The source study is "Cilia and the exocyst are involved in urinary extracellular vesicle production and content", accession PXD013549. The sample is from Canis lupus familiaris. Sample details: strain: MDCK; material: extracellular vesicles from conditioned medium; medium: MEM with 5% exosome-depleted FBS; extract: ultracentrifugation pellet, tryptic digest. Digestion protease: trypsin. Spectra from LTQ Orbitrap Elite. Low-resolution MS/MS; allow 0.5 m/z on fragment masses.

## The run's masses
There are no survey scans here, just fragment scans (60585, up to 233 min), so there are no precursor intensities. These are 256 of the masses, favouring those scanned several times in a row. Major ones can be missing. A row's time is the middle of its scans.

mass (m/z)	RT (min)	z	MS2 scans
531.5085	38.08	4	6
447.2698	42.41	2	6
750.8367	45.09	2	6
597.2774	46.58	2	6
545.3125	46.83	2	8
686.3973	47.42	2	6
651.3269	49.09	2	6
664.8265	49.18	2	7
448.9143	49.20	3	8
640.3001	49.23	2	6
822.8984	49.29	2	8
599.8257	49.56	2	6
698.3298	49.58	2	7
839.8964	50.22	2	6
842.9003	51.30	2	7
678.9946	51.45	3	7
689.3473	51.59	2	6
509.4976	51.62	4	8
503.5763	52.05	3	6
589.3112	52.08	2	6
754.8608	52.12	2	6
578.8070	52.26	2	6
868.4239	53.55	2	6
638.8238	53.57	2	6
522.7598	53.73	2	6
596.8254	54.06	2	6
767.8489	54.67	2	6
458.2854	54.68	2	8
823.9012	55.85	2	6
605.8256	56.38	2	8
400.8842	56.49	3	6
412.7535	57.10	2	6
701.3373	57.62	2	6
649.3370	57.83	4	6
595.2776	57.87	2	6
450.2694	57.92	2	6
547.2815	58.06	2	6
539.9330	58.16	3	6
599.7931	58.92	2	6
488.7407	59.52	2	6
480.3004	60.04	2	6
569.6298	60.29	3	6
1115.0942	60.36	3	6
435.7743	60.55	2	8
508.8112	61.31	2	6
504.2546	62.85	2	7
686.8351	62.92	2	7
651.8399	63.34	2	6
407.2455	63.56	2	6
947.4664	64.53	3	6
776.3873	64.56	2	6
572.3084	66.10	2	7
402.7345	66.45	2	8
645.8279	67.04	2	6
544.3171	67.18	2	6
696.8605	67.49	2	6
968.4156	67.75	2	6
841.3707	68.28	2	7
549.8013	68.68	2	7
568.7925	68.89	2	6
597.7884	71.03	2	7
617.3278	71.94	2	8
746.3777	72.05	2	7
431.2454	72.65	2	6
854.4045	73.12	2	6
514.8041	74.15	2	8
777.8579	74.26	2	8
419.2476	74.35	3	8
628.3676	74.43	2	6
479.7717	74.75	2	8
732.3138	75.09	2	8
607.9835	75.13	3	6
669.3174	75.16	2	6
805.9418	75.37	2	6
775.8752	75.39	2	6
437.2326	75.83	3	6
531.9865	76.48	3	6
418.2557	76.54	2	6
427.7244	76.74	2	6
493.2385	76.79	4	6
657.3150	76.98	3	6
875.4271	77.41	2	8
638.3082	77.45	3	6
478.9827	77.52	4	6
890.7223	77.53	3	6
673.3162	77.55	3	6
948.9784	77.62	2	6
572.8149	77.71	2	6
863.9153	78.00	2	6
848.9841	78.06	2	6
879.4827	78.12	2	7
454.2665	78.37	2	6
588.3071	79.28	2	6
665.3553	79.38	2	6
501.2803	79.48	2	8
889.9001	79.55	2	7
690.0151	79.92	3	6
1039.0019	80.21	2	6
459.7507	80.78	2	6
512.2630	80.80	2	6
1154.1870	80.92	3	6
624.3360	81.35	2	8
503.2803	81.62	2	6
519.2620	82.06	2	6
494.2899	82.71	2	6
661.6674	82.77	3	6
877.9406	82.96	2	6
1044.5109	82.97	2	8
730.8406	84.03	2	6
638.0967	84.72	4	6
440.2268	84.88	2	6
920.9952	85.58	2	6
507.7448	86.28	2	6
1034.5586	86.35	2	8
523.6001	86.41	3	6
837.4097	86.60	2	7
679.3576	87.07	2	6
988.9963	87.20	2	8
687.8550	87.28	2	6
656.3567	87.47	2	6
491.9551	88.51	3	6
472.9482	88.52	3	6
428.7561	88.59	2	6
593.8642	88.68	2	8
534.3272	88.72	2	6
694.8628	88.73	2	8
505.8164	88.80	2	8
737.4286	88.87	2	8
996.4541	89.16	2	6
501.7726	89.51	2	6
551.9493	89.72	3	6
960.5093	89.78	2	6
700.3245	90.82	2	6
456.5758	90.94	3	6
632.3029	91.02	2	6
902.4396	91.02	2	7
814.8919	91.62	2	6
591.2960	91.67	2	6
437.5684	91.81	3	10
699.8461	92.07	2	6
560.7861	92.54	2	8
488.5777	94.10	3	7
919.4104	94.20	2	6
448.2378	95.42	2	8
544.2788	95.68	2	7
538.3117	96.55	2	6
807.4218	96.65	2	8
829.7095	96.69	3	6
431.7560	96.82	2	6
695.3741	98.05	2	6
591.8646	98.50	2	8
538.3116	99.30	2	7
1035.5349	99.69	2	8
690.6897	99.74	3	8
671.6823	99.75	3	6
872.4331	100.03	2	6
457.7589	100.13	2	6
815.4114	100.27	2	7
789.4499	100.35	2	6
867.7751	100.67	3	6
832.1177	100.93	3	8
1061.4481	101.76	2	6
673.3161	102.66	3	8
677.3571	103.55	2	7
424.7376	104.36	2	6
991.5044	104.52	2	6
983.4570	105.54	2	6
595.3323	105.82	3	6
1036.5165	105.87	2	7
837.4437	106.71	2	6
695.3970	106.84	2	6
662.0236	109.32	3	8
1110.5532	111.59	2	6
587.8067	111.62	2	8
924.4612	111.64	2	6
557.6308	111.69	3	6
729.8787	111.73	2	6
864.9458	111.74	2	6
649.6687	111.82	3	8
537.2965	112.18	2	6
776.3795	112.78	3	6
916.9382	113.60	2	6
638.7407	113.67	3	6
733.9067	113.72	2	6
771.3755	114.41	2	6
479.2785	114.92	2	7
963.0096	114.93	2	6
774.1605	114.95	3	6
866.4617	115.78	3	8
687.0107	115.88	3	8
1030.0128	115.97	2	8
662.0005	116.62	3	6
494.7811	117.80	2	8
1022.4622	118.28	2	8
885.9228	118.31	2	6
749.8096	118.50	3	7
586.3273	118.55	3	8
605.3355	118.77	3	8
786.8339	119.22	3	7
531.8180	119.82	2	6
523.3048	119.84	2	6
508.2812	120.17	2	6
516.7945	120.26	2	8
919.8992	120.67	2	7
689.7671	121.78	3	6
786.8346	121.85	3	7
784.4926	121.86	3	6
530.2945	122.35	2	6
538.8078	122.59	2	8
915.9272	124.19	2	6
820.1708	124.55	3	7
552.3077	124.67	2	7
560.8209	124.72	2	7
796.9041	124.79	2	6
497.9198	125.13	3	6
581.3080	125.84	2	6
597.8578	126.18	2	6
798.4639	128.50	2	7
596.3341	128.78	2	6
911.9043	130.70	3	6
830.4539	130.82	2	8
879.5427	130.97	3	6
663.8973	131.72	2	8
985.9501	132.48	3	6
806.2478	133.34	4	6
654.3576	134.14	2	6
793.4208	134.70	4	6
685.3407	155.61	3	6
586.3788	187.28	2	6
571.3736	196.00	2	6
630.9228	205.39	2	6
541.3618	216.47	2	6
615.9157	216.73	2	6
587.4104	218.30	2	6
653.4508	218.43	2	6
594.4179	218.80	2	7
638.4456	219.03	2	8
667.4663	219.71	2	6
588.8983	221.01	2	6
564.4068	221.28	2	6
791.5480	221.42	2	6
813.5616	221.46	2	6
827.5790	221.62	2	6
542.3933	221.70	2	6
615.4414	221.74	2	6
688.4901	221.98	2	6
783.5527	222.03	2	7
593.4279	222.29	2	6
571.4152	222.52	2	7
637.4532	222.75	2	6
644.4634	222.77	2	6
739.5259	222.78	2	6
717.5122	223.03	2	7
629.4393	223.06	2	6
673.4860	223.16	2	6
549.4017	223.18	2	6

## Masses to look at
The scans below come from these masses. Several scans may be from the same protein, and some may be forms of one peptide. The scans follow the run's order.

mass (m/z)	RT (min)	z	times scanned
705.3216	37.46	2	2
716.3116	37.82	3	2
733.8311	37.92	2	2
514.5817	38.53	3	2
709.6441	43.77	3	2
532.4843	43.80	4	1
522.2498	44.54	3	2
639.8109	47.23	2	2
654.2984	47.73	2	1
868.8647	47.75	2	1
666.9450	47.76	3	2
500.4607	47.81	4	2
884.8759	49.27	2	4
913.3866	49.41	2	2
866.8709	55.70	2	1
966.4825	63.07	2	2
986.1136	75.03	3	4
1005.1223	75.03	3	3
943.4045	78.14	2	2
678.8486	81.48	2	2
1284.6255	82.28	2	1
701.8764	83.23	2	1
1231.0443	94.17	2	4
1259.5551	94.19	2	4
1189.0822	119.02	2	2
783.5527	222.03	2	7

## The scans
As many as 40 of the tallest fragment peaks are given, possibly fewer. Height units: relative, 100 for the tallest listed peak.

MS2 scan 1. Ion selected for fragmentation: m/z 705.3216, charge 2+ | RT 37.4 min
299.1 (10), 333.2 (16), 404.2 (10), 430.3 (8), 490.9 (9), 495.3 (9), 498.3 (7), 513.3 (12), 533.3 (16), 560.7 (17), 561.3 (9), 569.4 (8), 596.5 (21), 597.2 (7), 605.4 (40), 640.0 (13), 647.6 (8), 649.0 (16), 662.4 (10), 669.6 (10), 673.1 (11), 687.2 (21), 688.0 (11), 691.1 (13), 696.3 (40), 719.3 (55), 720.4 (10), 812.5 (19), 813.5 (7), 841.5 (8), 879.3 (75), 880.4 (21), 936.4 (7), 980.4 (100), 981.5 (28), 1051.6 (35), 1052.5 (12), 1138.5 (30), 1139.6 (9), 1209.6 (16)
Annotation: y3 (333.2), y4 (404.2), y5 (533.3), y6 (662.4), y7 (719.3), y8 (879.3), y9 (980.4), y9++ (490.9), y10 (1051.6), y11 (1138.5), y12 (1209.6), y12++ (605.4), y13++ (649.0), b5 (430.3), y12-H2O++ (596.5), y13-H2O++ (640.0), b6-H2O (513.3), prec-H2O++ (696.3), y7 isotope (720.4), y8 isotope (880.4), y9 isotope (981.5), y10 isotope (1052.5), y11 isotope (1139.6)
Matches:
* ISASATC[Carbamidomethyl]GEEASAR (high)
Source protein: Laminin subunit alpha-5 (LAMA5, A0A8C0TLC0)

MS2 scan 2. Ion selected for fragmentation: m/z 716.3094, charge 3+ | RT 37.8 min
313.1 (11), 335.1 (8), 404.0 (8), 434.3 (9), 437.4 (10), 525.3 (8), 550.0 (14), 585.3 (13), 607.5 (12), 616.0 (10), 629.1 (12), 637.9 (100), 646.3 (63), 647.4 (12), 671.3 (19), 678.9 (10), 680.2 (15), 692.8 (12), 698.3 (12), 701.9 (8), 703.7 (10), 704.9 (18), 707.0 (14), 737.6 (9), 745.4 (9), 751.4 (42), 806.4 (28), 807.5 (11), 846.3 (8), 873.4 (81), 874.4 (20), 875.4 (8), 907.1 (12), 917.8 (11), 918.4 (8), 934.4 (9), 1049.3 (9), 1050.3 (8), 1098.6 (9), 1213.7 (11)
Annotation: y2 (335.1), y3 (434.3), y5 (646.3), y6 (806.4), y7 (934.4), y8 (1049.3), y8++ (525.3), y10++ (637.9), y11++ (701.9), y13++ (846.3), y15++ (917.8), b2 (313.1), b5 (585.3), b6 (745.4), b7 (873.4), b7++ (437.4), b9 (1098.6), b9++ (550.0), b10 (1213.7), b10++ (607.5), b11++ (671.3), b12++ (751.4), b15++ (907.1), y11-H2O++ (692.8), y5 isotope (647.4), y6 isotope (807.5), y8 isotope (1050.3)
Matches:
* [Carbamidomethyl]-VRSGQC[Carbamidomethyl]QPQDQC[Carbamidomethyl]PDVC[Carbamidomethyl]R (medium)
Source protein: Agrin (AGRN, A0A8C0RWB1), if the peptide is right

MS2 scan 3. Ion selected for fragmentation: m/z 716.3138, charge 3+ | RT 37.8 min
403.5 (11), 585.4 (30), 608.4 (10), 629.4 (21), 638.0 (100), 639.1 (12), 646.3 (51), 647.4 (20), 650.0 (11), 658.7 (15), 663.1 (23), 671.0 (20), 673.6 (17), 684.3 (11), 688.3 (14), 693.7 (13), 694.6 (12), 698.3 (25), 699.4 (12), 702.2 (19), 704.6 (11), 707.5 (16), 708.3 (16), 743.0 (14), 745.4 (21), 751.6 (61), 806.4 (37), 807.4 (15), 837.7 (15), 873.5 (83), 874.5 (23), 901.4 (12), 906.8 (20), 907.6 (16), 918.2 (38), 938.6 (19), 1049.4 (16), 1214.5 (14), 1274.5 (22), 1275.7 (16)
Annotation: y5 (646.3), y6 (806.4), y8 (1049.4), y10 (1274.5), y10++ (638.0), y11++ (702.2), y15++ (918.2), b5 (585.4), b6 (745.4), b7 (873.5), b12++ (751.6), b15++ (906.8), y5 isotope (647.4), y6 isotope (807.4), y10 isotope (1275.7)
Matches:
* [Carbamidomethyl]-VRSGQC[Carbamidomethyl]QPQDQC[Carbamidomethyl]PDVC[Carbamidomethyl]R (medium)
Source protein: Agrin (AGRN, A0A8C0RWB1), if the peptide is right

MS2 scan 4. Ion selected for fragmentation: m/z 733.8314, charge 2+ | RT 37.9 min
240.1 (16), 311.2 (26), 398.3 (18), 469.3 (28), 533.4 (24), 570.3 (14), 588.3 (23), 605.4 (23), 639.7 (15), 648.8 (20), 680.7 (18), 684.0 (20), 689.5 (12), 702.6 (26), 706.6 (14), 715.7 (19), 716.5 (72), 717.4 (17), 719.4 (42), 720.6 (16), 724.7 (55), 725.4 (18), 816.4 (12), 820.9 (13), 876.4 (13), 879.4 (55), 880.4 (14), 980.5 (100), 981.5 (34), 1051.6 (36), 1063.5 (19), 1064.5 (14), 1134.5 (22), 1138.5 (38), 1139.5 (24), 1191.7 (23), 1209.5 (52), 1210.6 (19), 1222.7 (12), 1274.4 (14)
Relative to scan 1, this peptide measures about 57.02 Da heavier. The peaks in common include scan 1's y7, y8, y9, y10, y11, y12, y12++ and y13++.
Annotation: y5 (533.4), y7 (719.4), y8 (879.4), y9 (980.5), y10 (1051.6), y11 (1138.5), y12 (1209.5), y12++ (605.4), y13++ (648.8), b6 (588.3), b10 (1063.5), b11 (1134.5), b2-H2O (240.1), b3-H2O (311.2), b4-H2O (398.3), b5-H2O (469.3), prec-H2O++ (724.7), y7 isotope (720.6), y8 isotope (880.4), y9 isotope (981.5), b10 isotope (1064.5), y11 isotope (1139.5), y12 isotope (1210.6)
Matches:
* [Carbamidomethyl]-ISASATC[Carbamidomethyl]GEEASAR (medium)
Source protein: Laminin subunit alpha-5 (LAMA5, A0A8C0TLC0), if the peptide is right

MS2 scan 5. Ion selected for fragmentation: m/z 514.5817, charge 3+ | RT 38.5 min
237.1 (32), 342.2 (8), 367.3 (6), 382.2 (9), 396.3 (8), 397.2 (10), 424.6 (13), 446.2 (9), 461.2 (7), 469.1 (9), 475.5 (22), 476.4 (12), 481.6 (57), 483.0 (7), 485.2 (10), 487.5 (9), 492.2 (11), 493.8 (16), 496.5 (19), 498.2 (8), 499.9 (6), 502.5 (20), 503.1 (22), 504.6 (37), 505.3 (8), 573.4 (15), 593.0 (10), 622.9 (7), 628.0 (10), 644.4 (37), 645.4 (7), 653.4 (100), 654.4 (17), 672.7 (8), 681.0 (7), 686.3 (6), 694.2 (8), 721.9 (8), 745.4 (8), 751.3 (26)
Annotation: y4 (446.2), y6 (694.2), y7 (751.3), y11++ (573.4), y12++ (653.4), y13++ (721.9), y13+++ (481.6), b2 (237.1), b3 (397.2), b7++ (396.3), b8++ (424.6), b9++ (475.5), y7-H2O++ (367.3), y12-H2O++ (644.4)
Matches:
* VHC[Carbamidomethyl]VSAHGTFSPSR (high)
Source protein: Laminin subunit alpha-5 (LAMA5, A0A8C0TLC0)

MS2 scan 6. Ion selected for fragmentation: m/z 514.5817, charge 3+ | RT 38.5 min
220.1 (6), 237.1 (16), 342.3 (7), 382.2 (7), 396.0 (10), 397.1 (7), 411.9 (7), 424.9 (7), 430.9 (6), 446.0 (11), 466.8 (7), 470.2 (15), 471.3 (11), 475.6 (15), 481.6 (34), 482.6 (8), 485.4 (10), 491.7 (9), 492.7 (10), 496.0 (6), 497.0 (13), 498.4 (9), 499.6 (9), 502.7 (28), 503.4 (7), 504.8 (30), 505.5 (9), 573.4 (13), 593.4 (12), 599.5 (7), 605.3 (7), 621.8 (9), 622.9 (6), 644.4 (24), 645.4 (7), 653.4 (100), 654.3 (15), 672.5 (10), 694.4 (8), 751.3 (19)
The same precursor as scan 5 and at about the same time. Shared peaks include that scan's b2, b8++, y4, y6, y7, y11++, y12++ and y13+++.
Annotation: y4 (446.0), y5 (593.4), y6 (694.4), y7 (751.3), y11++ (573.4), y12++ (653.4), y13+++ (481.6), b2 (237.1), b4 (496.0), b8++ (424.9), y12-H2O++ (644.4)
Matches:
* VHC[Carbamidomethyl]VSAHGTFSPSR (high)
Source protein: Laminin subunit alpha-5 (LAMA5, A0A8C0TLC0)

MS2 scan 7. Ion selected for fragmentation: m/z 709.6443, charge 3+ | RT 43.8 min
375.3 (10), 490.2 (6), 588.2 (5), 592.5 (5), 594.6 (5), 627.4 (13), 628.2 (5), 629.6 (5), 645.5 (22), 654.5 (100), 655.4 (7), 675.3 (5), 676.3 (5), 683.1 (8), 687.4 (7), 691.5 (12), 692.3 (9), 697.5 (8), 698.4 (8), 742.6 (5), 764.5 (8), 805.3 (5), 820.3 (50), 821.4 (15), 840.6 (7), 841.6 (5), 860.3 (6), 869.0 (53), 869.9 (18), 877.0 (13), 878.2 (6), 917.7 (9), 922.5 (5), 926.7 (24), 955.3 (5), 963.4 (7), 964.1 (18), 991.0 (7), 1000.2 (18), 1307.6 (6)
Annotation: y3 (375.3), y4 (490.2), y5 (627.4), y6 (764.5), y8 (922.5), y11 (1307.6), y11++ (654.5), y14++ (840.6), y15++ (869.0), y16++ (926.7), y17++ (1000.2), b7 (820.3), b15++ (877.0), y11-H2O++ (645.5), y17-H2O++ (991.0), b6-H2O (687.4), y5 isotope (628.2), b7 isotope (821.4)
Matches:
* KFDGPC[Carbamidomethyl]DPC[Carbamidomethyl]QGTHHDLSR (high)
Source protein: Agrin (AGRN, A0A8C0RWB1)

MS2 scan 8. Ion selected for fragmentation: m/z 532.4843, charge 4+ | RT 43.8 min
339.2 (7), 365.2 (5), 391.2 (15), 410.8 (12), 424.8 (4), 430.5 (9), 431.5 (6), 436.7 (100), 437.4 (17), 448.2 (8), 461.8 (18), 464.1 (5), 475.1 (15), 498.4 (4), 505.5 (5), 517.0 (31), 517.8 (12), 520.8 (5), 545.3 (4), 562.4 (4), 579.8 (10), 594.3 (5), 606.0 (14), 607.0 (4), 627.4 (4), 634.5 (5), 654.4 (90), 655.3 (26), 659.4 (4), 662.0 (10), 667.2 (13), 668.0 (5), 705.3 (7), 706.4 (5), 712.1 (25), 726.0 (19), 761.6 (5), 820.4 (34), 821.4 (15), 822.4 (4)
The same neutral mass as scan 7, in a different charge state and at about the same time. Recurring here: scan 7's b7, y5 and y11++.
Annotation: y5 (627.4), y8++ (461.8), y10++ (606.0), y11++ (654.4), y11+++ (436.7), y12++ (712.1), y12+++ (475.1), y15+++ (579.8), y17+++ (667.2), b3 (391.2), b4 (448.2), b5 (545.3), b6 (705.3), b7 (820.4), b7++ (410.8), y9-H2O++ (517.0), b7 isotope (821.4)
Matches:
* KFDGPC[Carbamidomethyl]DPC[Carbamidomethyl]QGTHHDLSR (high)
Source protein: Agrin (AGRN, A0A8C0RWB1)

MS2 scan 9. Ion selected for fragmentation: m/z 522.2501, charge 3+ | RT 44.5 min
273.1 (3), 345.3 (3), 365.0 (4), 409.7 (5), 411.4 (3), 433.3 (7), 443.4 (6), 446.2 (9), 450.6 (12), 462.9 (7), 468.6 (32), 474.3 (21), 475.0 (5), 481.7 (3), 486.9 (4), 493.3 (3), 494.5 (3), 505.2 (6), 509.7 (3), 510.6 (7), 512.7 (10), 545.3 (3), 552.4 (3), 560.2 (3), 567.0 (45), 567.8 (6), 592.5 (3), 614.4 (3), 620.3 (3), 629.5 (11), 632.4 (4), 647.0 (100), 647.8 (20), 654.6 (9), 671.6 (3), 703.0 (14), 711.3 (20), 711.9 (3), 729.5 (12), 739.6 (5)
Annotation: y3 (345.3), y4 (446.2), y5 (545.3), y6 (632.4), y7 (729.5), y8++ (443.4), y10++ (567.0), y11++ (647.0), y12++ (711.3), y12+++ (474.3), y13++ (739.6), b3 (273.1), b4 (433.3), y6-H2O (614.4)
Matches:
* SGQC[Carbamidomethyl]SC[Carbamidomethyl]RPSVTGLR (high)
Source protein: Laminin subunit alpha-5 (LAMA5, A0A8C0TLC0)

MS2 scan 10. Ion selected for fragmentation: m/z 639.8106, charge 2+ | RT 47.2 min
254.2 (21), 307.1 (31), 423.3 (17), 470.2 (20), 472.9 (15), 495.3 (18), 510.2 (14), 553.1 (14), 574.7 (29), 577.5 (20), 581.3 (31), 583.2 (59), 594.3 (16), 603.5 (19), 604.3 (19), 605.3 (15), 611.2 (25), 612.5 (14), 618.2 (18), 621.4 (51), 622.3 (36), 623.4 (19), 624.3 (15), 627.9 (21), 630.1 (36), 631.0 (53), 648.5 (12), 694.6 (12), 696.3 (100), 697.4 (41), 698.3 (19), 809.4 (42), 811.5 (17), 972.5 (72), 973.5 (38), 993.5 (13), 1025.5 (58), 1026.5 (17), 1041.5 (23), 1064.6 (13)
Annotation: y2 (307.1), y3 (470.2), y4 (583.2), y5 (698.3), y8 (1025.5), b2 (254.2), b5 (581.3), b6 (696.3), b7 (809.4), b8 (972.5), prec-H2O++ (631.0), b6 isotope (697.4), b8 isotope (973.5), y8 isotope (1026.5)
Matches:
* PRPTEDLYC[Carbamidomethyl]K (high)
Source protein: Laminin subunit alpha-5 (LAMA5, A0A8C0TLC0)

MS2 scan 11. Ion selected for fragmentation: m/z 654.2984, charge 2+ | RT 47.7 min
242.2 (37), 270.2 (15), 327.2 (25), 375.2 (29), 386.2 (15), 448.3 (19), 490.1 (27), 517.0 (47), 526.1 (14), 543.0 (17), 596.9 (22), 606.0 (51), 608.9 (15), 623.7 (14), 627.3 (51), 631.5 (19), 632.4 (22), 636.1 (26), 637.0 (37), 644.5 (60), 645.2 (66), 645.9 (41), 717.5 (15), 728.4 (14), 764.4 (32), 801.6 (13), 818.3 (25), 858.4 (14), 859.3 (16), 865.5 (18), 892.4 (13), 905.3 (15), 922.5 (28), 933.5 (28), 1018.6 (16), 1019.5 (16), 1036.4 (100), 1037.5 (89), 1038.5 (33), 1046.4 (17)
Relative to scan 7, this peptide measures about 819.33 Da lighter. Shared peaks include scan 7's y3, y4, y5, y6 and y8.
Annotation: y3 (375.2), y4 (490.1), y5 (627.3), y6 (764.4), y7 (865.5), y8 (922.5), y10++ (606.0), b3 (386.2), b7 (818.3), b8 (933.5), b9 (1046.4), b5-H2O or y9++ (526.1), prec-H2O++ (645.2)
Matches:
* PC[Carbamidomethyl]QGTHHDLSR (high)
Source protein: Agrin (AGRN, A0A8C0RWB1)

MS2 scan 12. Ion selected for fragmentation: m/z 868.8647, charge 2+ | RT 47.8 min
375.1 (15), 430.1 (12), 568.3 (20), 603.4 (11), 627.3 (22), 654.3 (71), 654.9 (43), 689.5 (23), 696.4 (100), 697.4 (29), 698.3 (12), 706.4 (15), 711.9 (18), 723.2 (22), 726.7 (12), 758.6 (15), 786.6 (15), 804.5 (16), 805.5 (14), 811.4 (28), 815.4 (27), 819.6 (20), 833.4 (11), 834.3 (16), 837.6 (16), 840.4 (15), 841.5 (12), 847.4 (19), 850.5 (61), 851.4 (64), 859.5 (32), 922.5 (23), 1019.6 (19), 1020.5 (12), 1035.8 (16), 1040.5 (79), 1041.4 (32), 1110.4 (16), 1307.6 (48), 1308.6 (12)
Compared with scan 8, the neutral mass is about 390.19 Da lighter. Shared peaks include scan 8's y5, y11++ and y12++. Shifted by that mass: scan 8's b7 to 430.1 (b4 here).
Annotation: y3 (375.1), y5 (627.3), y8 (922.5), y11 (1307.6), y11++ (654.3), y12++ (711.9), y14++ (840.4), b4 (430.1), b7 (815.4), b10 (1110.4), y7-H2O (847.4), prec-H2O++ (859.5), y11 isotope (1308.6)
Matches:
* GPC[Carbamidomethyl]DPC[Carbamidomethyl]QGTHHDLSR (fairly high)
Source protein: Agrin (AGRN, A0A8C0RWB1)

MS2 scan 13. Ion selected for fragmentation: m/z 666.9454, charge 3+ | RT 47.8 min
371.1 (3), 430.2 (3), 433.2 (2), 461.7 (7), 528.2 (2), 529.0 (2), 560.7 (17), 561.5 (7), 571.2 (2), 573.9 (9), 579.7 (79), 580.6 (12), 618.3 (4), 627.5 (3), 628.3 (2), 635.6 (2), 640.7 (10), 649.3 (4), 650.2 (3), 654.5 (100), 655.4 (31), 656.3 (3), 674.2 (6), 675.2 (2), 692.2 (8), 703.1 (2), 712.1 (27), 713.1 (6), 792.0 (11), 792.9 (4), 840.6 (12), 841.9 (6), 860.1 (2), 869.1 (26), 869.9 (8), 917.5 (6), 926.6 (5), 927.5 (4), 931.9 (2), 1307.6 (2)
Relative to scan 8, this peptide measures about 128.09 Da lighter. The peaks in common include that scan's y5, y8++, y11++, y12++ and y15+++. Moved by the same mass: scan 8's b7 to 692.2 (b6 here).
Annotation: y5 (627.5), y7++ (433.2), y8++ (461.7), y11 (1307.6), y11++ (654.5), y12++ (712.1), y13++ (792.0), y14++ (840.6), y14+++ (560.7), y15++ (869.1), y15+++ (579.7), y16++ (926.6), b6 (692.2), y16-H2O++ (917.5), b6-H2O (674.2), b6-H2O isotope (675.2)
Matches:
* FDGPC[Carbamidomethyl]DPC[Carbamidomethyl]QGTHHDLSR (high)
Source protein: Agrin (AGRN, A0A8C0RWB1)

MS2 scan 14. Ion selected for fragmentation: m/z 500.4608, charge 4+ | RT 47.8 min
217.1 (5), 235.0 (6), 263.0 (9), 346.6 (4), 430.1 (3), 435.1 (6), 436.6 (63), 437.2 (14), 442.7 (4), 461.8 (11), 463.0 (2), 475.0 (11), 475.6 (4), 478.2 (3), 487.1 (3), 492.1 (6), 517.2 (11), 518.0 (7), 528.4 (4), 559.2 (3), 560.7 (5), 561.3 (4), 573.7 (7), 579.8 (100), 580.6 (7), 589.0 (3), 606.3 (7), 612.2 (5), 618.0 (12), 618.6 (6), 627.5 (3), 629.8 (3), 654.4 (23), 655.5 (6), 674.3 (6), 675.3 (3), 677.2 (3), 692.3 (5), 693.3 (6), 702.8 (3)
Same neutral mass as scan 13, at another charge and at about the same time. Shared peaks include that scan's b6, y8++, y11++ and y15+++.
Annotation: y8++ (461.8), y11++ (654.4), y11+++ (436.6), y15+++ (579.8), b2 (263.0), b6 (692.3), y12+++ or b8++ (475.0), y9-H2O++ or y9-NH3++ (517.2), y16+++ or b11++ (618.0)
Matches:
* FDGPC[Carbamidomethyl]DPC[Carbamidomethyl]QGTHHDLSR (high)
Source protein: Agrin (AGRN, A0A8C0RWB1)

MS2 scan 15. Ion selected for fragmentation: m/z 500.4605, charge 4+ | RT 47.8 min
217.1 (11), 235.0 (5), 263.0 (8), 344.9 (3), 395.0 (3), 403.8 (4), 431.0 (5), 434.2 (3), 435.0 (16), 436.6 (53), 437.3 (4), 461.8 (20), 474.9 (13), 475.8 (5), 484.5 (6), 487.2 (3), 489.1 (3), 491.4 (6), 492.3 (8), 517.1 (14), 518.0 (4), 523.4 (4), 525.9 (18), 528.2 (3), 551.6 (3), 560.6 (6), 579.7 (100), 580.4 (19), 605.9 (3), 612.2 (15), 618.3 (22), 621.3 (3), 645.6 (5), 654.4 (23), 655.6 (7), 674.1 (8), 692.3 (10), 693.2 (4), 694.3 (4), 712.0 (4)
The same precursor as scan 14 and at about the same time. Shared peaks include that scan's b2, b6, y8++, y11++, y11+++ and y15+++.
Annotation: y8++ (461.8), y9++ (525.9), y10++ (605.9), y11++ (654.4), y11+++ (436.6), y12++ (712.0), y15+++ (579.7), b2 (263.0), b6 (692.3), y12+++ or b8++ (474.9), b11++ or y16+++ (618.3), b6 isotope (693.2)
Matches:
* FDGPC[Carbamidomethyl]DPC[Carbamidomethyl]QGTHHDLSR (high)
Source protein: Agrin (AGRN, A0A8C0RWB1)

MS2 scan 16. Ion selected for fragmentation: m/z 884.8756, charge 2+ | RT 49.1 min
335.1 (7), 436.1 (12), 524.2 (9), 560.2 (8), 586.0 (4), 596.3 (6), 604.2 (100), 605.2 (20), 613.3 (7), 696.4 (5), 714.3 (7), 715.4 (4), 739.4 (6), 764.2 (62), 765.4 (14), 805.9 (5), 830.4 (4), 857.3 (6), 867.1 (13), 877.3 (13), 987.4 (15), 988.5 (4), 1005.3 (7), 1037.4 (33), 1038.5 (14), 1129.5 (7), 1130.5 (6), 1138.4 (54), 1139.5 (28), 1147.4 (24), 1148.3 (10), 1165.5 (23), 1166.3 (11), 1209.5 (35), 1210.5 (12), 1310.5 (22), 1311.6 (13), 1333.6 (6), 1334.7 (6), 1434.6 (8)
Annotation: y2 (335.1), y3 (436.1), y5 (604.2), y6 (764.2), y7 (877.3), y8 (1037.4), y9 (1138.4), y10 (1209.5), y11 (1310.5), y14++ (805.9), b6 (560.2), b10 (1005.3), b11 (1165.5), b13 (1333.6), b14 (1434.6), y10-H2O++ (596.3), y13-H2O++ (739.4), b7-H2O (613.3), b8-H2O (714.3), b10-H2O (987.4), b11-H2O (1147.4), y5 isotope (605.2), y6 isotope (765.4), y8 isotope (1038.5), y9 isotope (1139.5), b11-H2O isotope (1148.3), b11 isotope (1166.3), y10 isotope (1210.5), y11 isotope (1311.6), b13 isotope (1334.7)
Matches:
* SADGQTATC[Carbamidomethyl]LC[Carbamidomethyl]PATC[Carbamidomethyl]R (high)
Source protein: Agrin (AGRN, A0A8C0RWB1)

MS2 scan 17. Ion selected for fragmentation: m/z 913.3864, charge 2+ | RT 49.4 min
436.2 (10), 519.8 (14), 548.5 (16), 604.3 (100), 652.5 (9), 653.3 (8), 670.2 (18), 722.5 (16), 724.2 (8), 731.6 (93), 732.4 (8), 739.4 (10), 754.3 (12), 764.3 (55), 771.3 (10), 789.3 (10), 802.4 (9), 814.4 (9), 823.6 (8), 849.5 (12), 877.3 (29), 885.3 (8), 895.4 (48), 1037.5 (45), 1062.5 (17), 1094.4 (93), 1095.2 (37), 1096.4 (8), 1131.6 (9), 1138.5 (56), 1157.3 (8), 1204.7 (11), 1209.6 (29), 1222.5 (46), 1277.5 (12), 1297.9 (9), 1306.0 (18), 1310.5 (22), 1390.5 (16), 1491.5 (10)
Compared with scan 16, this peptide measures about 57.02 Da heavier. Shared peaks include that scan's y3, y5, y6, y7, y8, y9, y10 and y11. Shifted by that mass: scan 16's b10 to 1062.5, b11 to 1222.5, b13 to 1390.5, b14 to 1491.5.
Annotation: y3 (436.2), y5 (604.3), y6 (764.3), y7 (877.3), y8 (1037.5), y9 (1138.5), y10 (1209.6), y11 (1310.5), b8 (789.3), b10 (1062.5), b11 (1222.5), b13 (1390.5), b14 (1491.5), y13-H2O++ (739.4), b7-H2O (670.2), b8-H2O (771.3)
Matches:
* [Carbamidomethyl]-SADGQTATC[Carbamidomethyl]LC[Carbamidomethyl]PATC[Carbamidomethyl]R (low)
* SAD[Carbamidomethyl]GQTATC[Carbamidomethyl]LC[Carbamidomethyl]PATC[Carbamidomethyl]R (very low)
Positional isomers that this scan does not fully resolve.
Source protein: Agrin (AGRN, A0A8C0RWB1), if the peptide is right

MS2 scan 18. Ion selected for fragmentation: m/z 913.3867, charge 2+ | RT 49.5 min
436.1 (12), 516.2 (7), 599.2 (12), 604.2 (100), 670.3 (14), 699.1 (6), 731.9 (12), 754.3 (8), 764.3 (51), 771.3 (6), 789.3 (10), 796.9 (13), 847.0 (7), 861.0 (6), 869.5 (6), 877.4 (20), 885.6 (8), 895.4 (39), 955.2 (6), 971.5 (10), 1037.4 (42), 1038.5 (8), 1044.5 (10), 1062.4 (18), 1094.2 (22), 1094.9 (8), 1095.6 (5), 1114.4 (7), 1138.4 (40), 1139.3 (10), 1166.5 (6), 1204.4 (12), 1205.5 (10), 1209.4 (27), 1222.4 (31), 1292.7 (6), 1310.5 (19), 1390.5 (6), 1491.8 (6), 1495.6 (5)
Compared with scan 16, the neutral mass is about 57.02 Da heavier. Recurring here: scan 16's y3, y5, y6, y7, y8, y9, y10 and y11. Shifted by that mass: that scan's b10 to 1062.4, b11 to 1222.4, b13 to 1390.5, b14 to 1491.8.
Annotation: y3 (436.1), y5 (604.2), y6 (764.3), y7 (877.4), y8 (1037.4), y9 (1138.4), y10 (1209.4), y11 (1310.5), y13 (1495.6), b5 (516.2), b8 (789.3), b10 (1062.4), b11 (1222.4), b13 (1390.5), b14 (1491.8), y14-H2O++ (796.9), b6-H2O (599.2), b7-H2O (670.3), b8-H2O (771.3), b10-H2O (1044.5), b11-H2O (1204.4), y8 isotope (1038.5), y9 isotope (1139.3)
Matches:
* [Carbamidomethyl]-SADGQTATC[Carbamidomethyl]LC[Carbamidomethyl]PATC[Carbamidomethyl]R (low)
* SAD[Carbamidomethyl]GQTATC[Carbamidomethyl]LC[Carbamidomethyl]PATC[Carbamidomethyl]R (very low)
Positional isomers that this scan does not fully resolve.
Source protein: Agrin (AGRN, A0A8C0RWB1), if the peptide is right

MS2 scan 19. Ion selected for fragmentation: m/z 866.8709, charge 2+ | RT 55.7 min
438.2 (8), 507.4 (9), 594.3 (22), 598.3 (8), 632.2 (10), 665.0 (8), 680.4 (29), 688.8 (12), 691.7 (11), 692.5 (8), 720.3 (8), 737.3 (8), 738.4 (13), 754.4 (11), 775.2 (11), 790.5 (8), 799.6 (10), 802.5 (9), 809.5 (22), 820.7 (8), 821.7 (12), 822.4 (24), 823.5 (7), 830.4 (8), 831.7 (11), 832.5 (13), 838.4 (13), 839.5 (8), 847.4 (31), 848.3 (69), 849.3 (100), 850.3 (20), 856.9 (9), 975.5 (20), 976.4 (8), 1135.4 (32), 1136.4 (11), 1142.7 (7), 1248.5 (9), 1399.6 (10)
Annotation: y4 (632.2), y6 (790.5), y7 (847.4), y9 (975.5), y10 (1135.4), y11 (1248.5), y12++ (688.8), y15++ (838.4), b6 (598.3), y7-NH3 (830.4), y13-H2O++ (737.3), y9 isotope (976.4), y10 isotope (1136.4)
Matches:
* GALDQLC[Carbamidomethyl]GAGGTC[Carbamidomethyl]HC[Carbamidomethyl]R (high)
Source protein: Laminin subunit alpha-5 (LAMA5, A0A8C0TLC0)

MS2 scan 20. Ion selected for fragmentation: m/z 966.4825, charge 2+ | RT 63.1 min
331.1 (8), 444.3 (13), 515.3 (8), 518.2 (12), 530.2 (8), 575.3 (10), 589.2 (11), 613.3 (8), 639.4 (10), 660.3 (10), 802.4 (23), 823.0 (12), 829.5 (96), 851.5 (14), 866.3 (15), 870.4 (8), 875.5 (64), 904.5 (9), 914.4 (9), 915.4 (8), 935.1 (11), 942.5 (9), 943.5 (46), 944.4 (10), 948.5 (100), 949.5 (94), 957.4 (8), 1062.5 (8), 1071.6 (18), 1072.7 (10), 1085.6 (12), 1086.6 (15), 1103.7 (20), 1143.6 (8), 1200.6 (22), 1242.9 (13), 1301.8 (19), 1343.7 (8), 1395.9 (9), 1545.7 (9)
Annotation: y4 (444.3), y5 (515.3), y8 (829.5), y9 (943.5), y10 (1071.6), y12 (1301.8), y15++ (823.0), y16++ (866.3), b10 (1103.7), b6-H2O (613.3), b10-H2O (1085.6), b10-NH3 (1086.6), b12-NH3 (1343.7), b17-H2O++ (870.4), y11 or b11 (1200.6), b15 or y14 (1545.7), prec-H2O++ (957.4), y9 isotope (944.4), y10 isotope (1072.7)
Matches:
* SLSVDETEKNPC[Carbamidomethyl]GAGIVR (high)
Source protein: Cordon-bleu ubiquitin-like domain-containing protein (A0A8C0TMM2)

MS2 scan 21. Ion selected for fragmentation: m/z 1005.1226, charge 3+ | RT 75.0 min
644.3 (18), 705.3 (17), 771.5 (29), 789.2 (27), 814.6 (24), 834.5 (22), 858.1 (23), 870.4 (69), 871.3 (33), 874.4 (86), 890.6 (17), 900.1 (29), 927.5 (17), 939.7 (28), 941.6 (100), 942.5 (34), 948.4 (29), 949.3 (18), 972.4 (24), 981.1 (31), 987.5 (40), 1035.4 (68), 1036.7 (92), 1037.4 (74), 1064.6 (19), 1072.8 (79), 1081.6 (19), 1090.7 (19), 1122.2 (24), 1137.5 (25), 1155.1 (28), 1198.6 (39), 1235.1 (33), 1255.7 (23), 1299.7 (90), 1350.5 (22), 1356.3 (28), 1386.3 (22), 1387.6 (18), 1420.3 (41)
Annotation: y5 (705.3), y6 (834.5), y7 (948.4), y8 (1035.4), y9 (1198.6), y18++ (1036.7), y19++ (1072.8), y20++ (1122.2), y23++ (1255.7), b7 (771.5), b8 (870.4), b9 (941.6), b11 (1137.5), b16++ (814.6), b17++ (858.1), b21++ (1090.7), b22++ (1155.1), b23++ (1235.1), b25++ (1356.3), b26++ (1420.3), b19-H2O++ (981.1), b21-H2O++ (1081.6), a6 (644.3), y10 or b24++ (1299.7), b8 isotope (871.3), b9 isotope (942.5), y7 isotope (949.3)
Matches:
* [Carbamidomethyl]-KSAC[Carbamidomethyl]PAVVAPVC[Carbamidomethyl]GSDASTYSNEC[Carbamidomethyl]ELQR (very low)
* K[Carbamidomethyl]SAC[Carbamidomethyl]PAVVAPVC[Carbamidomethyl]GSDASTYSNEC[Carbamidomethyl]ELQR (very low)
Positional isomers that this scan does not fully resolve.
Source protein: Agrin (AGRN, A0A8C0RWB1), if the peptide is right

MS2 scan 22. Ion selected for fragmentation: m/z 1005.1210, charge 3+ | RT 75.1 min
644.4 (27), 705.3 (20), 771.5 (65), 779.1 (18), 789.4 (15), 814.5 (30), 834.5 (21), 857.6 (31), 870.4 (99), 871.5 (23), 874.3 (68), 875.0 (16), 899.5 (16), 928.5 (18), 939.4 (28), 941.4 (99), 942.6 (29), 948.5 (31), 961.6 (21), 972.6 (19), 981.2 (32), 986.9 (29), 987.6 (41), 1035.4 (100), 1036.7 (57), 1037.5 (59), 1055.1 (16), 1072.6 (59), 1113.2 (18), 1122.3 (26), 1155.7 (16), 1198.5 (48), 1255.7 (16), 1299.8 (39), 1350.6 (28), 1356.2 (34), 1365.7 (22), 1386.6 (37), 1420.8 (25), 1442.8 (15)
Annotation: y5 (705.3), y6 (834.5), y7 (948.5), y8 (1035.4), y9 (1198.5), y11 (1386.6), y18++ (1036.7), y19++ (1072.6), y20++ (1122.3), y23++ (1255.7), b7 (771.5), b8 (870.4), b9 (941.4), b15++ (779.1), b16++ (814.5), b25++ (1356.2), y20-H2O++ (1113.2), b18-H2O++ (899.5), a6 (644.4), b24++ or y10 (1299.8), b8 isotope (871.5)
Matches:
* [Carbamidomethyl]-KSAC[Carbamidomethyl]PAVVAPVC[Carbamidomethyl]GSDASTYSNEC[Carbamidomethyl]ELQR (low)
* K[Carbamidomethyl]SAC[Carbamidomethyl]PAVVAPVC[Carbamidomethyl]GSDASTYSNEC[Carbamidomethyl]ELQR (very low)
Positional isomers that this scan does not fully resolve.
Source protein: Agrin (AGRN, A0A8C0RWB1), if the peptide is right

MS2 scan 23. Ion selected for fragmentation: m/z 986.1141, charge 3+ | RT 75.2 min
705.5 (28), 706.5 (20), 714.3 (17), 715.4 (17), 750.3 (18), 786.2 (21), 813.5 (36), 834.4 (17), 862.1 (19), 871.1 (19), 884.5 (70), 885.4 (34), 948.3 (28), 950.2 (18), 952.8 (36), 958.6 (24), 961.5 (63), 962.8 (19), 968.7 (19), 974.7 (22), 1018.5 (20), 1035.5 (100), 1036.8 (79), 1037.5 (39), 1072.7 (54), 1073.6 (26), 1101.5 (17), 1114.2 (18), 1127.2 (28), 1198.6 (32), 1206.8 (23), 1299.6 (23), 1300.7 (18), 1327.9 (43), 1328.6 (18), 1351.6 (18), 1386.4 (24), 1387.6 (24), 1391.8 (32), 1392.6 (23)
Annotation: y5 (705.5), y6 (834.4), y8 (1035.5), y9 (1198.6), y10 (1299.6), y18++ (1036.8), y19++ (1072.7), b7 (714.3), b8 (813.5), b9 (884.5), b15++ (750.3), b16++ (786.2), b19++ (961.5), b23++ (1206.8), b25++ (1327.9), b26++ (1391.8), b18-H2O++ (871.1), b9 isotope (885.4), y10 isotope (1300.7)
Matches:
* KSAC[Carbamidomethyl]PAVVAPVC[Carbamidomethyl]GSDASTYSNEC[Carbamidomethyl]ELQR (high)
Source protein: Agrin (AGRN, A0A8C0RWB1)

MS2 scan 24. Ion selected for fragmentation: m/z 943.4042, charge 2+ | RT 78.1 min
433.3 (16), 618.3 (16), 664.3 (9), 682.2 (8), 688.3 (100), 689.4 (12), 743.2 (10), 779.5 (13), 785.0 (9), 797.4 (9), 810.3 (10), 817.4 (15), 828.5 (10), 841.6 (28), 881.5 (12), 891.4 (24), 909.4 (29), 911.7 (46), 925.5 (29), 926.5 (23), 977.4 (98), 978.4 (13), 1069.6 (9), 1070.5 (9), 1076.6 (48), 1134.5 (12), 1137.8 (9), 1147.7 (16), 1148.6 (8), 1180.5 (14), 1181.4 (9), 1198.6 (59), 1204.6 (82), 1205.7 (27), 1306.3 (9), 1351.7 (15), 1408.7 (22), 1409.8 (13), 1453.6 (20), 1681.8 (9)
Annotation: y5 (433.3), y8 (688.3), y9 (817.4), y10 (977.4), y11 (1076.6), y12 (1147.7), y13 (1204.6), y14 (1351.7), y15 (1408.7), y16++ (785.0), y17 (1681.8), y17++ (841.6), b6 (682.2), b8 (810.3), b9 (909.4), b10 (1069.6), b11 (1198.6), b14 (1453.6), b6-H2O (664.3), b9-H2O (891.4), b11-H2O (1180.5), a9 (881.5), y8 isotope (689.4), y10 isotope (978.4), y12 isotope (1148.6), b11-H2O isotope (1181.4), y13 isotope (1205.7), y15 isotope (1409.8)
Matches:
* GM[Oxidation]LC[Carbamidomethyl]GFGAVC[Carbamidomethyl]EPSAGGSGR (high)
Source protein: Agrin (AGRN, A0A8C0RWB1)

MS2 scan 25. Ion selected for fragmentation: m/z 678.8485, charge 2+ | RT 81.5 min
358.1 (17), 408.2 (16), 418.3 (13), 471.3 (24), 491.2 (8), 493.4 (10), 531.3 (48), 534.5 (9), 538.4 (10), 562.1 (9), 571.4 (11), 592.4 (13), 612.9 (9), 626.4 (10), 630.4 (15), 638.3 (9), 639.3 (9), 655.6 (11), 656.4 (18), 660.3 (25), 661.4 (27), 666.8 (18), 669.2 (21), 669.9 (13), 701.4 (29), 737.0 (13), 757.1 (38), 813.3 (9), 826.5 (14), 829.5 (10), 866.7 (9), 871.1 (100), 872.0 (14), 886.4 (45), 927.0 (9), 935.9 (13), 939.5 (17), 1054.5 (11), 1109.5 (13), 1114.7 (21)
Annotation: y4 (418.3), y5 (531.3), y6 (630.4), y7 (701.4), y8 (829.5), y9 (886.4), y11 (1114.7), b3 (358.1), b4 (471.3), b6 (656.4), b8 (826.5), b9 (939.5), b10 (1054.5), b6-H2O (638.3), b6-NH3 (639.3), prec-H2O++ (669.9)
Matches:
* NQDLGQAVLDAGR (high)
Source protein: Laminin subunit alpha-5 (LAMA5, A0A8C0TLC0)

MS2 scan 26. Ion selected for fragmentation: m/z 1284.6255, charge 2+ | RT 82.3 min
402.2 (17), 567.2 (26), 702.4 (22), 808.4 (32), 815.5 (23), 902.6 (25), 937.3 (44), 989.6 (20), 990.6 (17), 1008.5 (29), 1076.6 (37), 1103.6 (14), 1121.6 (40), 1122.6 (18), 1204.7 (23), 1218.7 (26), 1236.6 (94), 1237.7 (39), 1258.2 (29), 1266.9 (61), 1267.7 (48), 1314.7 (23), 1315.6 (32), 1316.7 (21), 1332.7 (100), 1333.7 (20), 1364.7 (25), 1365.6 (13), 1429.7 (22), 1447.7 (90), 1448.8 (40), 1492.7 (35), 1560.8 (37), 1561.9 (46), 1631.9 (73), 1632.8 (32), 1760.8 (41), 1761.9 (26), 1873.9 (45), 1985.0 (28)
Annotation: y3 (402.2), y6 (702.4), y7 (815.5), y8 (902.6), y9 (989.6), y10 (1076.6), y11 (1204.7), y12 (1332.7), y13 (1447.7), y14 (1560.8), y15 (1631.9), y16 (1760.8), y17 (1873.9), b5 (567.2), b7 (808.4), b9 (1008.5), b10 (1121.6), b11 (1236.6), b12 (1364.7), b13 (1492.7), y12-H2O (1314.7), y12-NH3 (1315.6), y13-H2O (1429.7), y18-NH3 (1985.0), b10-H2O (1103.6), b11-H2O (1218.7), b8 or y17++ (937.3), b10 isotope (1122.6), b11 isotope (1237.7), y12-NH3 isotope (1316.7), y12 isotope (1333.7), b12 isotope (1365.6), y13 isotope (1448.8), y15 isotope (1632.8), y16 isotope (1761.9)
Matches:
* HETAQQLEALDQQSSSLGQDVQR (high)
Source protein: Laminin subunit alpha-5 (LAMA5, A0A8C0TLC0)

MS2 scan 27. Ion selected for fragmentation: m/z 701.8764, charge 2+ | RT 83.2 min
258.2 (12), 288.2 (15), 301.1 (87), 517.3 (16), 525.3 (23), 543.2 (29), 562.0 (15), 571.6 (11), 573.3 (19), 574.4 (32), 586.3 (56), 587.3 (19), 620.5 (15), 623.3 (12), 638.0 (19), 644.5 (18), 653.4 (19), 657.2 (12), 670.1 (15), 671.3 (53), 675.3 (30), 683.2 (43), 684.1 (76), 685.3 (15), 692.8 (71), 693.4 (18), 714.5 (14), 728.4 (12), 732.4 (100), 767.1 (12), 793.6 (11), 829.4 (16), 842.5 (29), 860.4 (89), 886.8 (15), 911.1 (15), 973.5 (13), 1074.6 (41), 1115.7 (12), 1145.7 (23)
Annotation: y2 (288.2), y4 (517.3), y5 (574.4), y6 (675.3), y7 (732.4), y8 (860.4), y9 (973.5), y10 (1074.6), y11 (1145.7), y11++ (573.3), b2 (258.2), b5 (543.2), b6 (671.3), b7 (728.4), b8 (829.4), y7-H2O (714.5), y8-H2O (842.5), b5-H2O (525.3), a3 (301.1), prec-H2O++ (692.8)
Matches:
* AWATLQGTGTQLR (high)
Source protein: Laminin subunit alpha-5 (LAMA5, A0A8C0TLC0)

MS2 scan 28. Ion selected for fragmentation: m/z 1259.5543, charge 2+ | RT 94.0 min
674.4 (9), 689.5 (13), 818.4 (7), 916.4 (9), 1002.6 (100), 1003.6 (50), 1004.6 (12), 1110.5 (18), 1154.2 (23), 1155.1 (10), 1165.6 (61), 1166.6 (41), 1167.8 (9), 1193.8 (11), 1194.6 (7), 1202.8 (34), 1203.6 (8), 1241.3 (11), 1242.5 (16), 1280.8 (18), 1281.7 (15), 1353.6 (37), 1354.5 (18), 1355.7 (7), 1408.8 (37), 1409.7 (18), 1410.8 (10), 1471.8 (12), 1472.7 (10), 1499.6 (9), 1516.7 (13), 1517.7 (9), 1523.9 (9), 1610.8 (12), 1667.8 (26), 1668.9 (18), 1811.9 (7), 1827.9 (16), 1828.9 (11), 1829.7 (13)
Annotation: y5 (689.5), y6 (818.4), y8 (1002.6), y9 (1165.6), y10 (1280.8), y12 (1408.8), y13 (1523.9), y14 (1610.8), y15 (1667.8), y16 (1827.9), y21++ (1154.2), y22++ (1202.8), b11 (1110.5), b14 (1353.6), b15 (1516.7), y22-H2O++ (1193.8), b7-NH3 (674.4), b18-H2O (1811.9), y8 isotope (1003.6), y9 isotope (1166.6), y10 isotope (1281.7), b14 isotope (1354.5), y12 isotope (1409.7), b15 isotope (1517.7), y15 isotope (1668.9), y16 isotope (1828.9)
Matches:
* [Carbamidomethyl]-GPPEGPVC[Carbamidomethyl]GSDGADYPSEC[Carbamidomethyl]QLLR (medium)
Source protein: Agrin (AGRN, A0A8C0RWB1), if the peptide is right

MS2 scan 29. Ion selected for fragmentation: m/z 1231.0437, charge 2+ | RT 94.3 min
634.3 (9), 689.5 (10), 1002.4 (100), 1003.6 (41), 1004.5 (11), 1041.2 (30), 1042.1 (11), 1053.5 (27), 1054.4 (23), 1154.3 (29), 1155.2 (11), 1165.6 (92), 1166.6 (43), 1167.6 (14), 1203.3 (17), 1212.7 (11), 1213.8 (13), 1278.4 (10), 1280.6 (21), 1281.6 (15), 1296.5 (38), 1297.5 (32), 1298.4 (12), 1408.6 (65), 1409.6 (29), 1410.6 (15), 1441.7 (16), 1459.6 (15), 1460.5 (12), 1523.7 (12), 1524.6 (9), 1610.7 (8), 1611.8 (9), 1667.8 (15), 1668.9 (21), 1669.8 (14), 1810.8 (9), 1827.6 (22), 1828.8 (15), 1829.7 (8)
Annotation: y5 (689.5), y8 (1002.4), y9 (1165.6), y10 (1280.6), y12 (1408.6), y13 (1523.7), y14 (1610.7), y15 (1667.8), y16 (1827.6), y19++ (1041.2), y21++ (1154.3), b7 (634.3), b11 (1053.5), b14 (1296.5), b15 (1459.6), y16-NH3 (1810.8), y8 isotope (1003.6), b11 isotope (1054.4), y9 isotope (1166.6), y10 isotope (1281.6), b14 isotope (1297.5), y12 isotope (1409.6), b15 isotope (1460.5), y13 isotope (1524.6), y14 isotope (1611.8), y16 isotope (1828.8)
Matches:
* GPPEGPVC[Carbamidomethyl]GSDGADYPSEC[Carbamidomethyl]QLLR (high)
Source protein: Agrin (AGRN, A0A8C0RWB1)

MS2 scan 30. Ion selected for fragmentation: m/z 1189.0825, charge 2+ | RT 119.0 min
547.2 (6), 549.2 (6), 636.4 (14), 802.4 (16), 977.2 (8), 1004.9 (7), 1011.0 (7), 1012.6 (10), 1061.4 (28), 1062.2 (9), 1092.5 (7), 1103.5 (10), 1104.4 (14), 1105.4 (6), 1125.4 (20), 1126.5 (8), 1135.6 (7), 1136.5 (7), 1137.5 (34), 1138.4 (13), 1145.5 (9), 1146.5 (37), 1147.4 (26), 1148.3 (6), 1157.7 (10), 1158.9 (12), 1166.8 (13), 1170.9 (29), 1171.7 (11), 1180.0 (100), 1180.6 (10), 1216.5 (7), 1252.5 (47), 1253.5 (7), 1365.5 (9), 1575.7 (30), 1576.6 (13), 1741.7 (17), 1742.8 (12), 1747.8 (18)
Annotation: y5 (549.2), y6 (636.4), y9 (977.2), y10 (1092.5), y11 (1252.5), y12 (1365.5), y14 (1575.7), y16 (1747.8), y19++ (1004.9), y20++ (1061.4), b8 (802.4), b10 (1012.6), b11 (1125.4), b16 (1741.7), prec-H2O++ (1180.0), b11 isotope (1126.5), y11 isotope (1253.5), y14 isotope (1576.6), b16 isotope (1742.8)
Matches:
* [Carbamidomethyl]-VVIGGFGDPLIC[Carbamidomethyl]DNQVSTGDTR (low)
Source protein: Agrin (AGRN, A0A8C0RWB1), if the peptide is right

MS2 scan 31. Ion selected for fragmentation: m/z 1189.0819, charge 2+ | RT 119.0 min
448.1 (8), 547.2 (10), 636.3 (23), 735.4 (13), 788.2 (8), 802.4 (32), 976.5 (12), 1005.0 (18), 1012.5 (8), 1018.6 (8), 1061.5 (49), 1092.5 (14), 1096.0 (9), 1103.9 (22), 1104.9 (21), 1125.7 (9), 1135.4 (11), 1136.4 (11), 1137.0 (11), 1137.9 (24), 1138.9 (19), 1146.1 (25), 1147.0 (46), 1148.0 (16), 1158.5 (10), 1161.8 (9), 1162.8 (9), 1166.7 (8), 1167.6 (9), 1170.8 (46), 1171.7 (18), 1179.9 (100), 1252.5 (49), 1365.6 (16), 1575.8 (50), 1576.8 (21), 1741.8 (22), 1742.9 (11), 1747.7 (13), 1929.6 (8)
Annotation: y6 (636.3), y7 (735.4), y10 (1092.5), y11 (1252.5), y12 (1365.6), y14 (1575.8), y14++ (788.2), y16 (1747.7), y18++ (976.5), y19++ (1005.0), y20++ (1061.5), b8 (802.4), b10 (1012.5), b11 (1125.7), b16 (1741.8), prec-H2O++ (1179.9), y14 isotope (1576.8), b16 isotope (1742.9)
Matches:
* [Carbamidomethyl]-VVIGGFGDPLIC[Carbamidomethyl]DNQVSTGDTR (medium)
Source protein: Agrin (AGRN, A0A8C0RWB1), if the peptide is right

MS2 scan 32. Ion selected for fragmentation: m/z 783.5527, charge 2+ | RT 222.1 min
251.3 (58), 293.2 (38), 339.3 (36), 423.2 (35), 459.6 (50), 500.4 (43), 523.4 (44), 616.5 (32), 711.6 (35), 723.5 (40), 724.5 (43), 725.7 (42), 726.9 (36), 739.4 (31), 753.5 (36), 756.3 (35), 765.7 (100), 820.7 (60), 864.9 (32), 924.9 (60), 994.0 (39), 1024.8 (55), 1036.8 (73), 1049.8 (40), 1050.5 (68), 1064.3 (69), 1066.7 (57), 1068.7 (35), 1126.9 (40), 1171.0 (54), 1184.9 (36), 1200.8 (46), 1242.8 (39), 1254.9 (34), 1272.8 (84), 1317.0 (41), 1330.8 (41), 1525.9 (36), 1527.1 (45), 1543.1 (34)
Annotation: -
Matches: none found

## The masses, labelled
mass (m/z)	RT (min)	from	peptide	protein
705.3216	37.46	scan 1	ISASATC[Carbamidomethyl]GEEASAR	LAMA5
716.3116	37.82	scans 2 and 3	[Carbamidomethyl]-VRSGQC[Carbamidomethyl]QPQDQC[Carbamidomethyl]PDVC[Carbamidomethyl]R (uncertain)	AGRN, if the peptide is right
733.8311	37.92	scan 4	[Carbamidomethyl]-ISASATC[Carbamidomethyl]GEEASAR (uncertain)	LAMA5, if the peptide is right
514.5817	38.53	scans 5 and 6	VHC[Carbamidomethyl]VSAHGTFSPSR	LAMA5
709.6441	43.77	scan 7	KFDGPC[Carbamidomethyl]DPC[Carbamidomethyl]QGTHHDLSR	AGRN
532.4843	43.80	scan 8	KFDGPC[Carbamidomethyl]DPC[Carbamidomethyl]QGTHHDLSR	AGRN
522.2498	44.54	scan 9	SGQC[Carbamidomethyl]SC[Carbamidomethyl]RPSVTGLR	LAMA5
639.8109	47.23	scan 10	PRPTEDLYC[Carbamidomethyl]K	LAMA5
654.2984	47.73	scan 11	PC[Carbamidomethyl]QGTHHDLSR	AGRN
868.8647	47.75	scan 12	GPC[Carbamidomethyl]DPC[Carbamidomethyl]QGTHHDLSR	AGRN
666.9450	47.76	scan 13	FDGPC[Carbamidomethyl]DPC[Carbamidomethyl]QGTHHDLSR	AGRN
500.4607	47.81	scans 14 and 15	FDGPC[Carbamidomethyl]DPC[Carbamidomethyl]QGTHHDLSR	AGRN
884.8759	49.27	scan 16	SADGQTATC[Carbamidomethyl]LC[Carbamidomethyl]PATC[Carbamidomethyl]R	AGRN
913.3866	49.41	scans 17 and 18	[Carbamidomethyl]-SADGQTATC[Carbamidomethyl]LC[Carbamidomethyl]PATC[Carbamidomethyl]R (uncertain)	AGRN, if the peptide is right
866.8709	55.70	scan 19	GALDQLC[Carbamidomethyl]GAGGTC[Carbamidomethyl]HC[Carbamidomethyl]R	LAMA5
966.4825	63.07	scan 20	SLSVDETEKNPC[Carbamidomethyl]GAGIVR	Cordon-bleu ubiquitin-like domain-containing protein (A0A8C0TMM2)
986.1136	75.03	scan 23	KSAC[Carbamidomethyl]PAVVAPVC[Carbamidomethyl]GSDASTYSNEC[Carbamidomethyl]ELQR	AGRN
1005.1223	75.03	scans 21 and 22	[Carbamidomethyl]-KSAC[Carbamidomethyl]PAVVAPVC[Carbamidomethyl]GSDASTYSNEC[Carbamidomethyl]ELQR (only a guess)	AGRN, if the peptide is right
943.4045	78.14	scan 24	GM[Oxidation]LC[Carbamidomethyl]GFGAVC[Carbamidomethyl]EPSAGGSGR	AGRN
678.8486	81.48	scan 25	NQDLGQAVLDAGR	LAMA5
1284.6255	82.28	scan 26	HETAQQLEALDQQSSSLGQDVQR	LAMA5
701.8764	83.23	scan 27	AWATLQGTGTQLR	LAMA5
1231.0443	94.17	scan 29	GPPEGPVC[Carbamidomethyl]GSDGADYPSEC[Carbamidomethyl]QLLR	AGRN
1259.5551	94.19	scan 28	[Carbamidomethyl]-GPPEGPVC[Carbamidomethyl]GSDGADYPSEC[Carbamidomethyl]QLLR (uncertain)	AGRN, if the peptide is right
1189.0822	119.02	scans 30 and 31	[Carbamidomethyl]-VVIGGFGDPLIC[Carbamidomethyl]DNQVSTGDTR (uncertain)	AGRN, if the peptide is right
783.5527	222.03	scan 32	likely a PEG-type polymer or detergent, in a series 44.026 Da apart in neutral mass	-

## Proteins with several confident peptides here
- Scans 1, 5, 6, 9, 10, 19, 25, 26 and 27: 8 peptides of Laminin subunit alpha-5 (LAMA5, A0A8C0TLC0). These scans cover residues 63-76, 79-88, 644-659, 699-712, 1210-1223, 2230-2252, 2589-2601 and 2672-2684 of its 3597 residues. Scan 4 may belong here too.
- Scans 7, 8, 11, 12, 13, 14, 15, 16, 23, 24 and 29: 8 peptides of Agrin (AGRN, A0A8C0RWB1). These scans cover residues 195-213, 220-246, 283-321 and 333-350 of its 2065 residues. Scans 2, 3, 17, 18, 21, 22, 28, 30 and 31 may belong here too.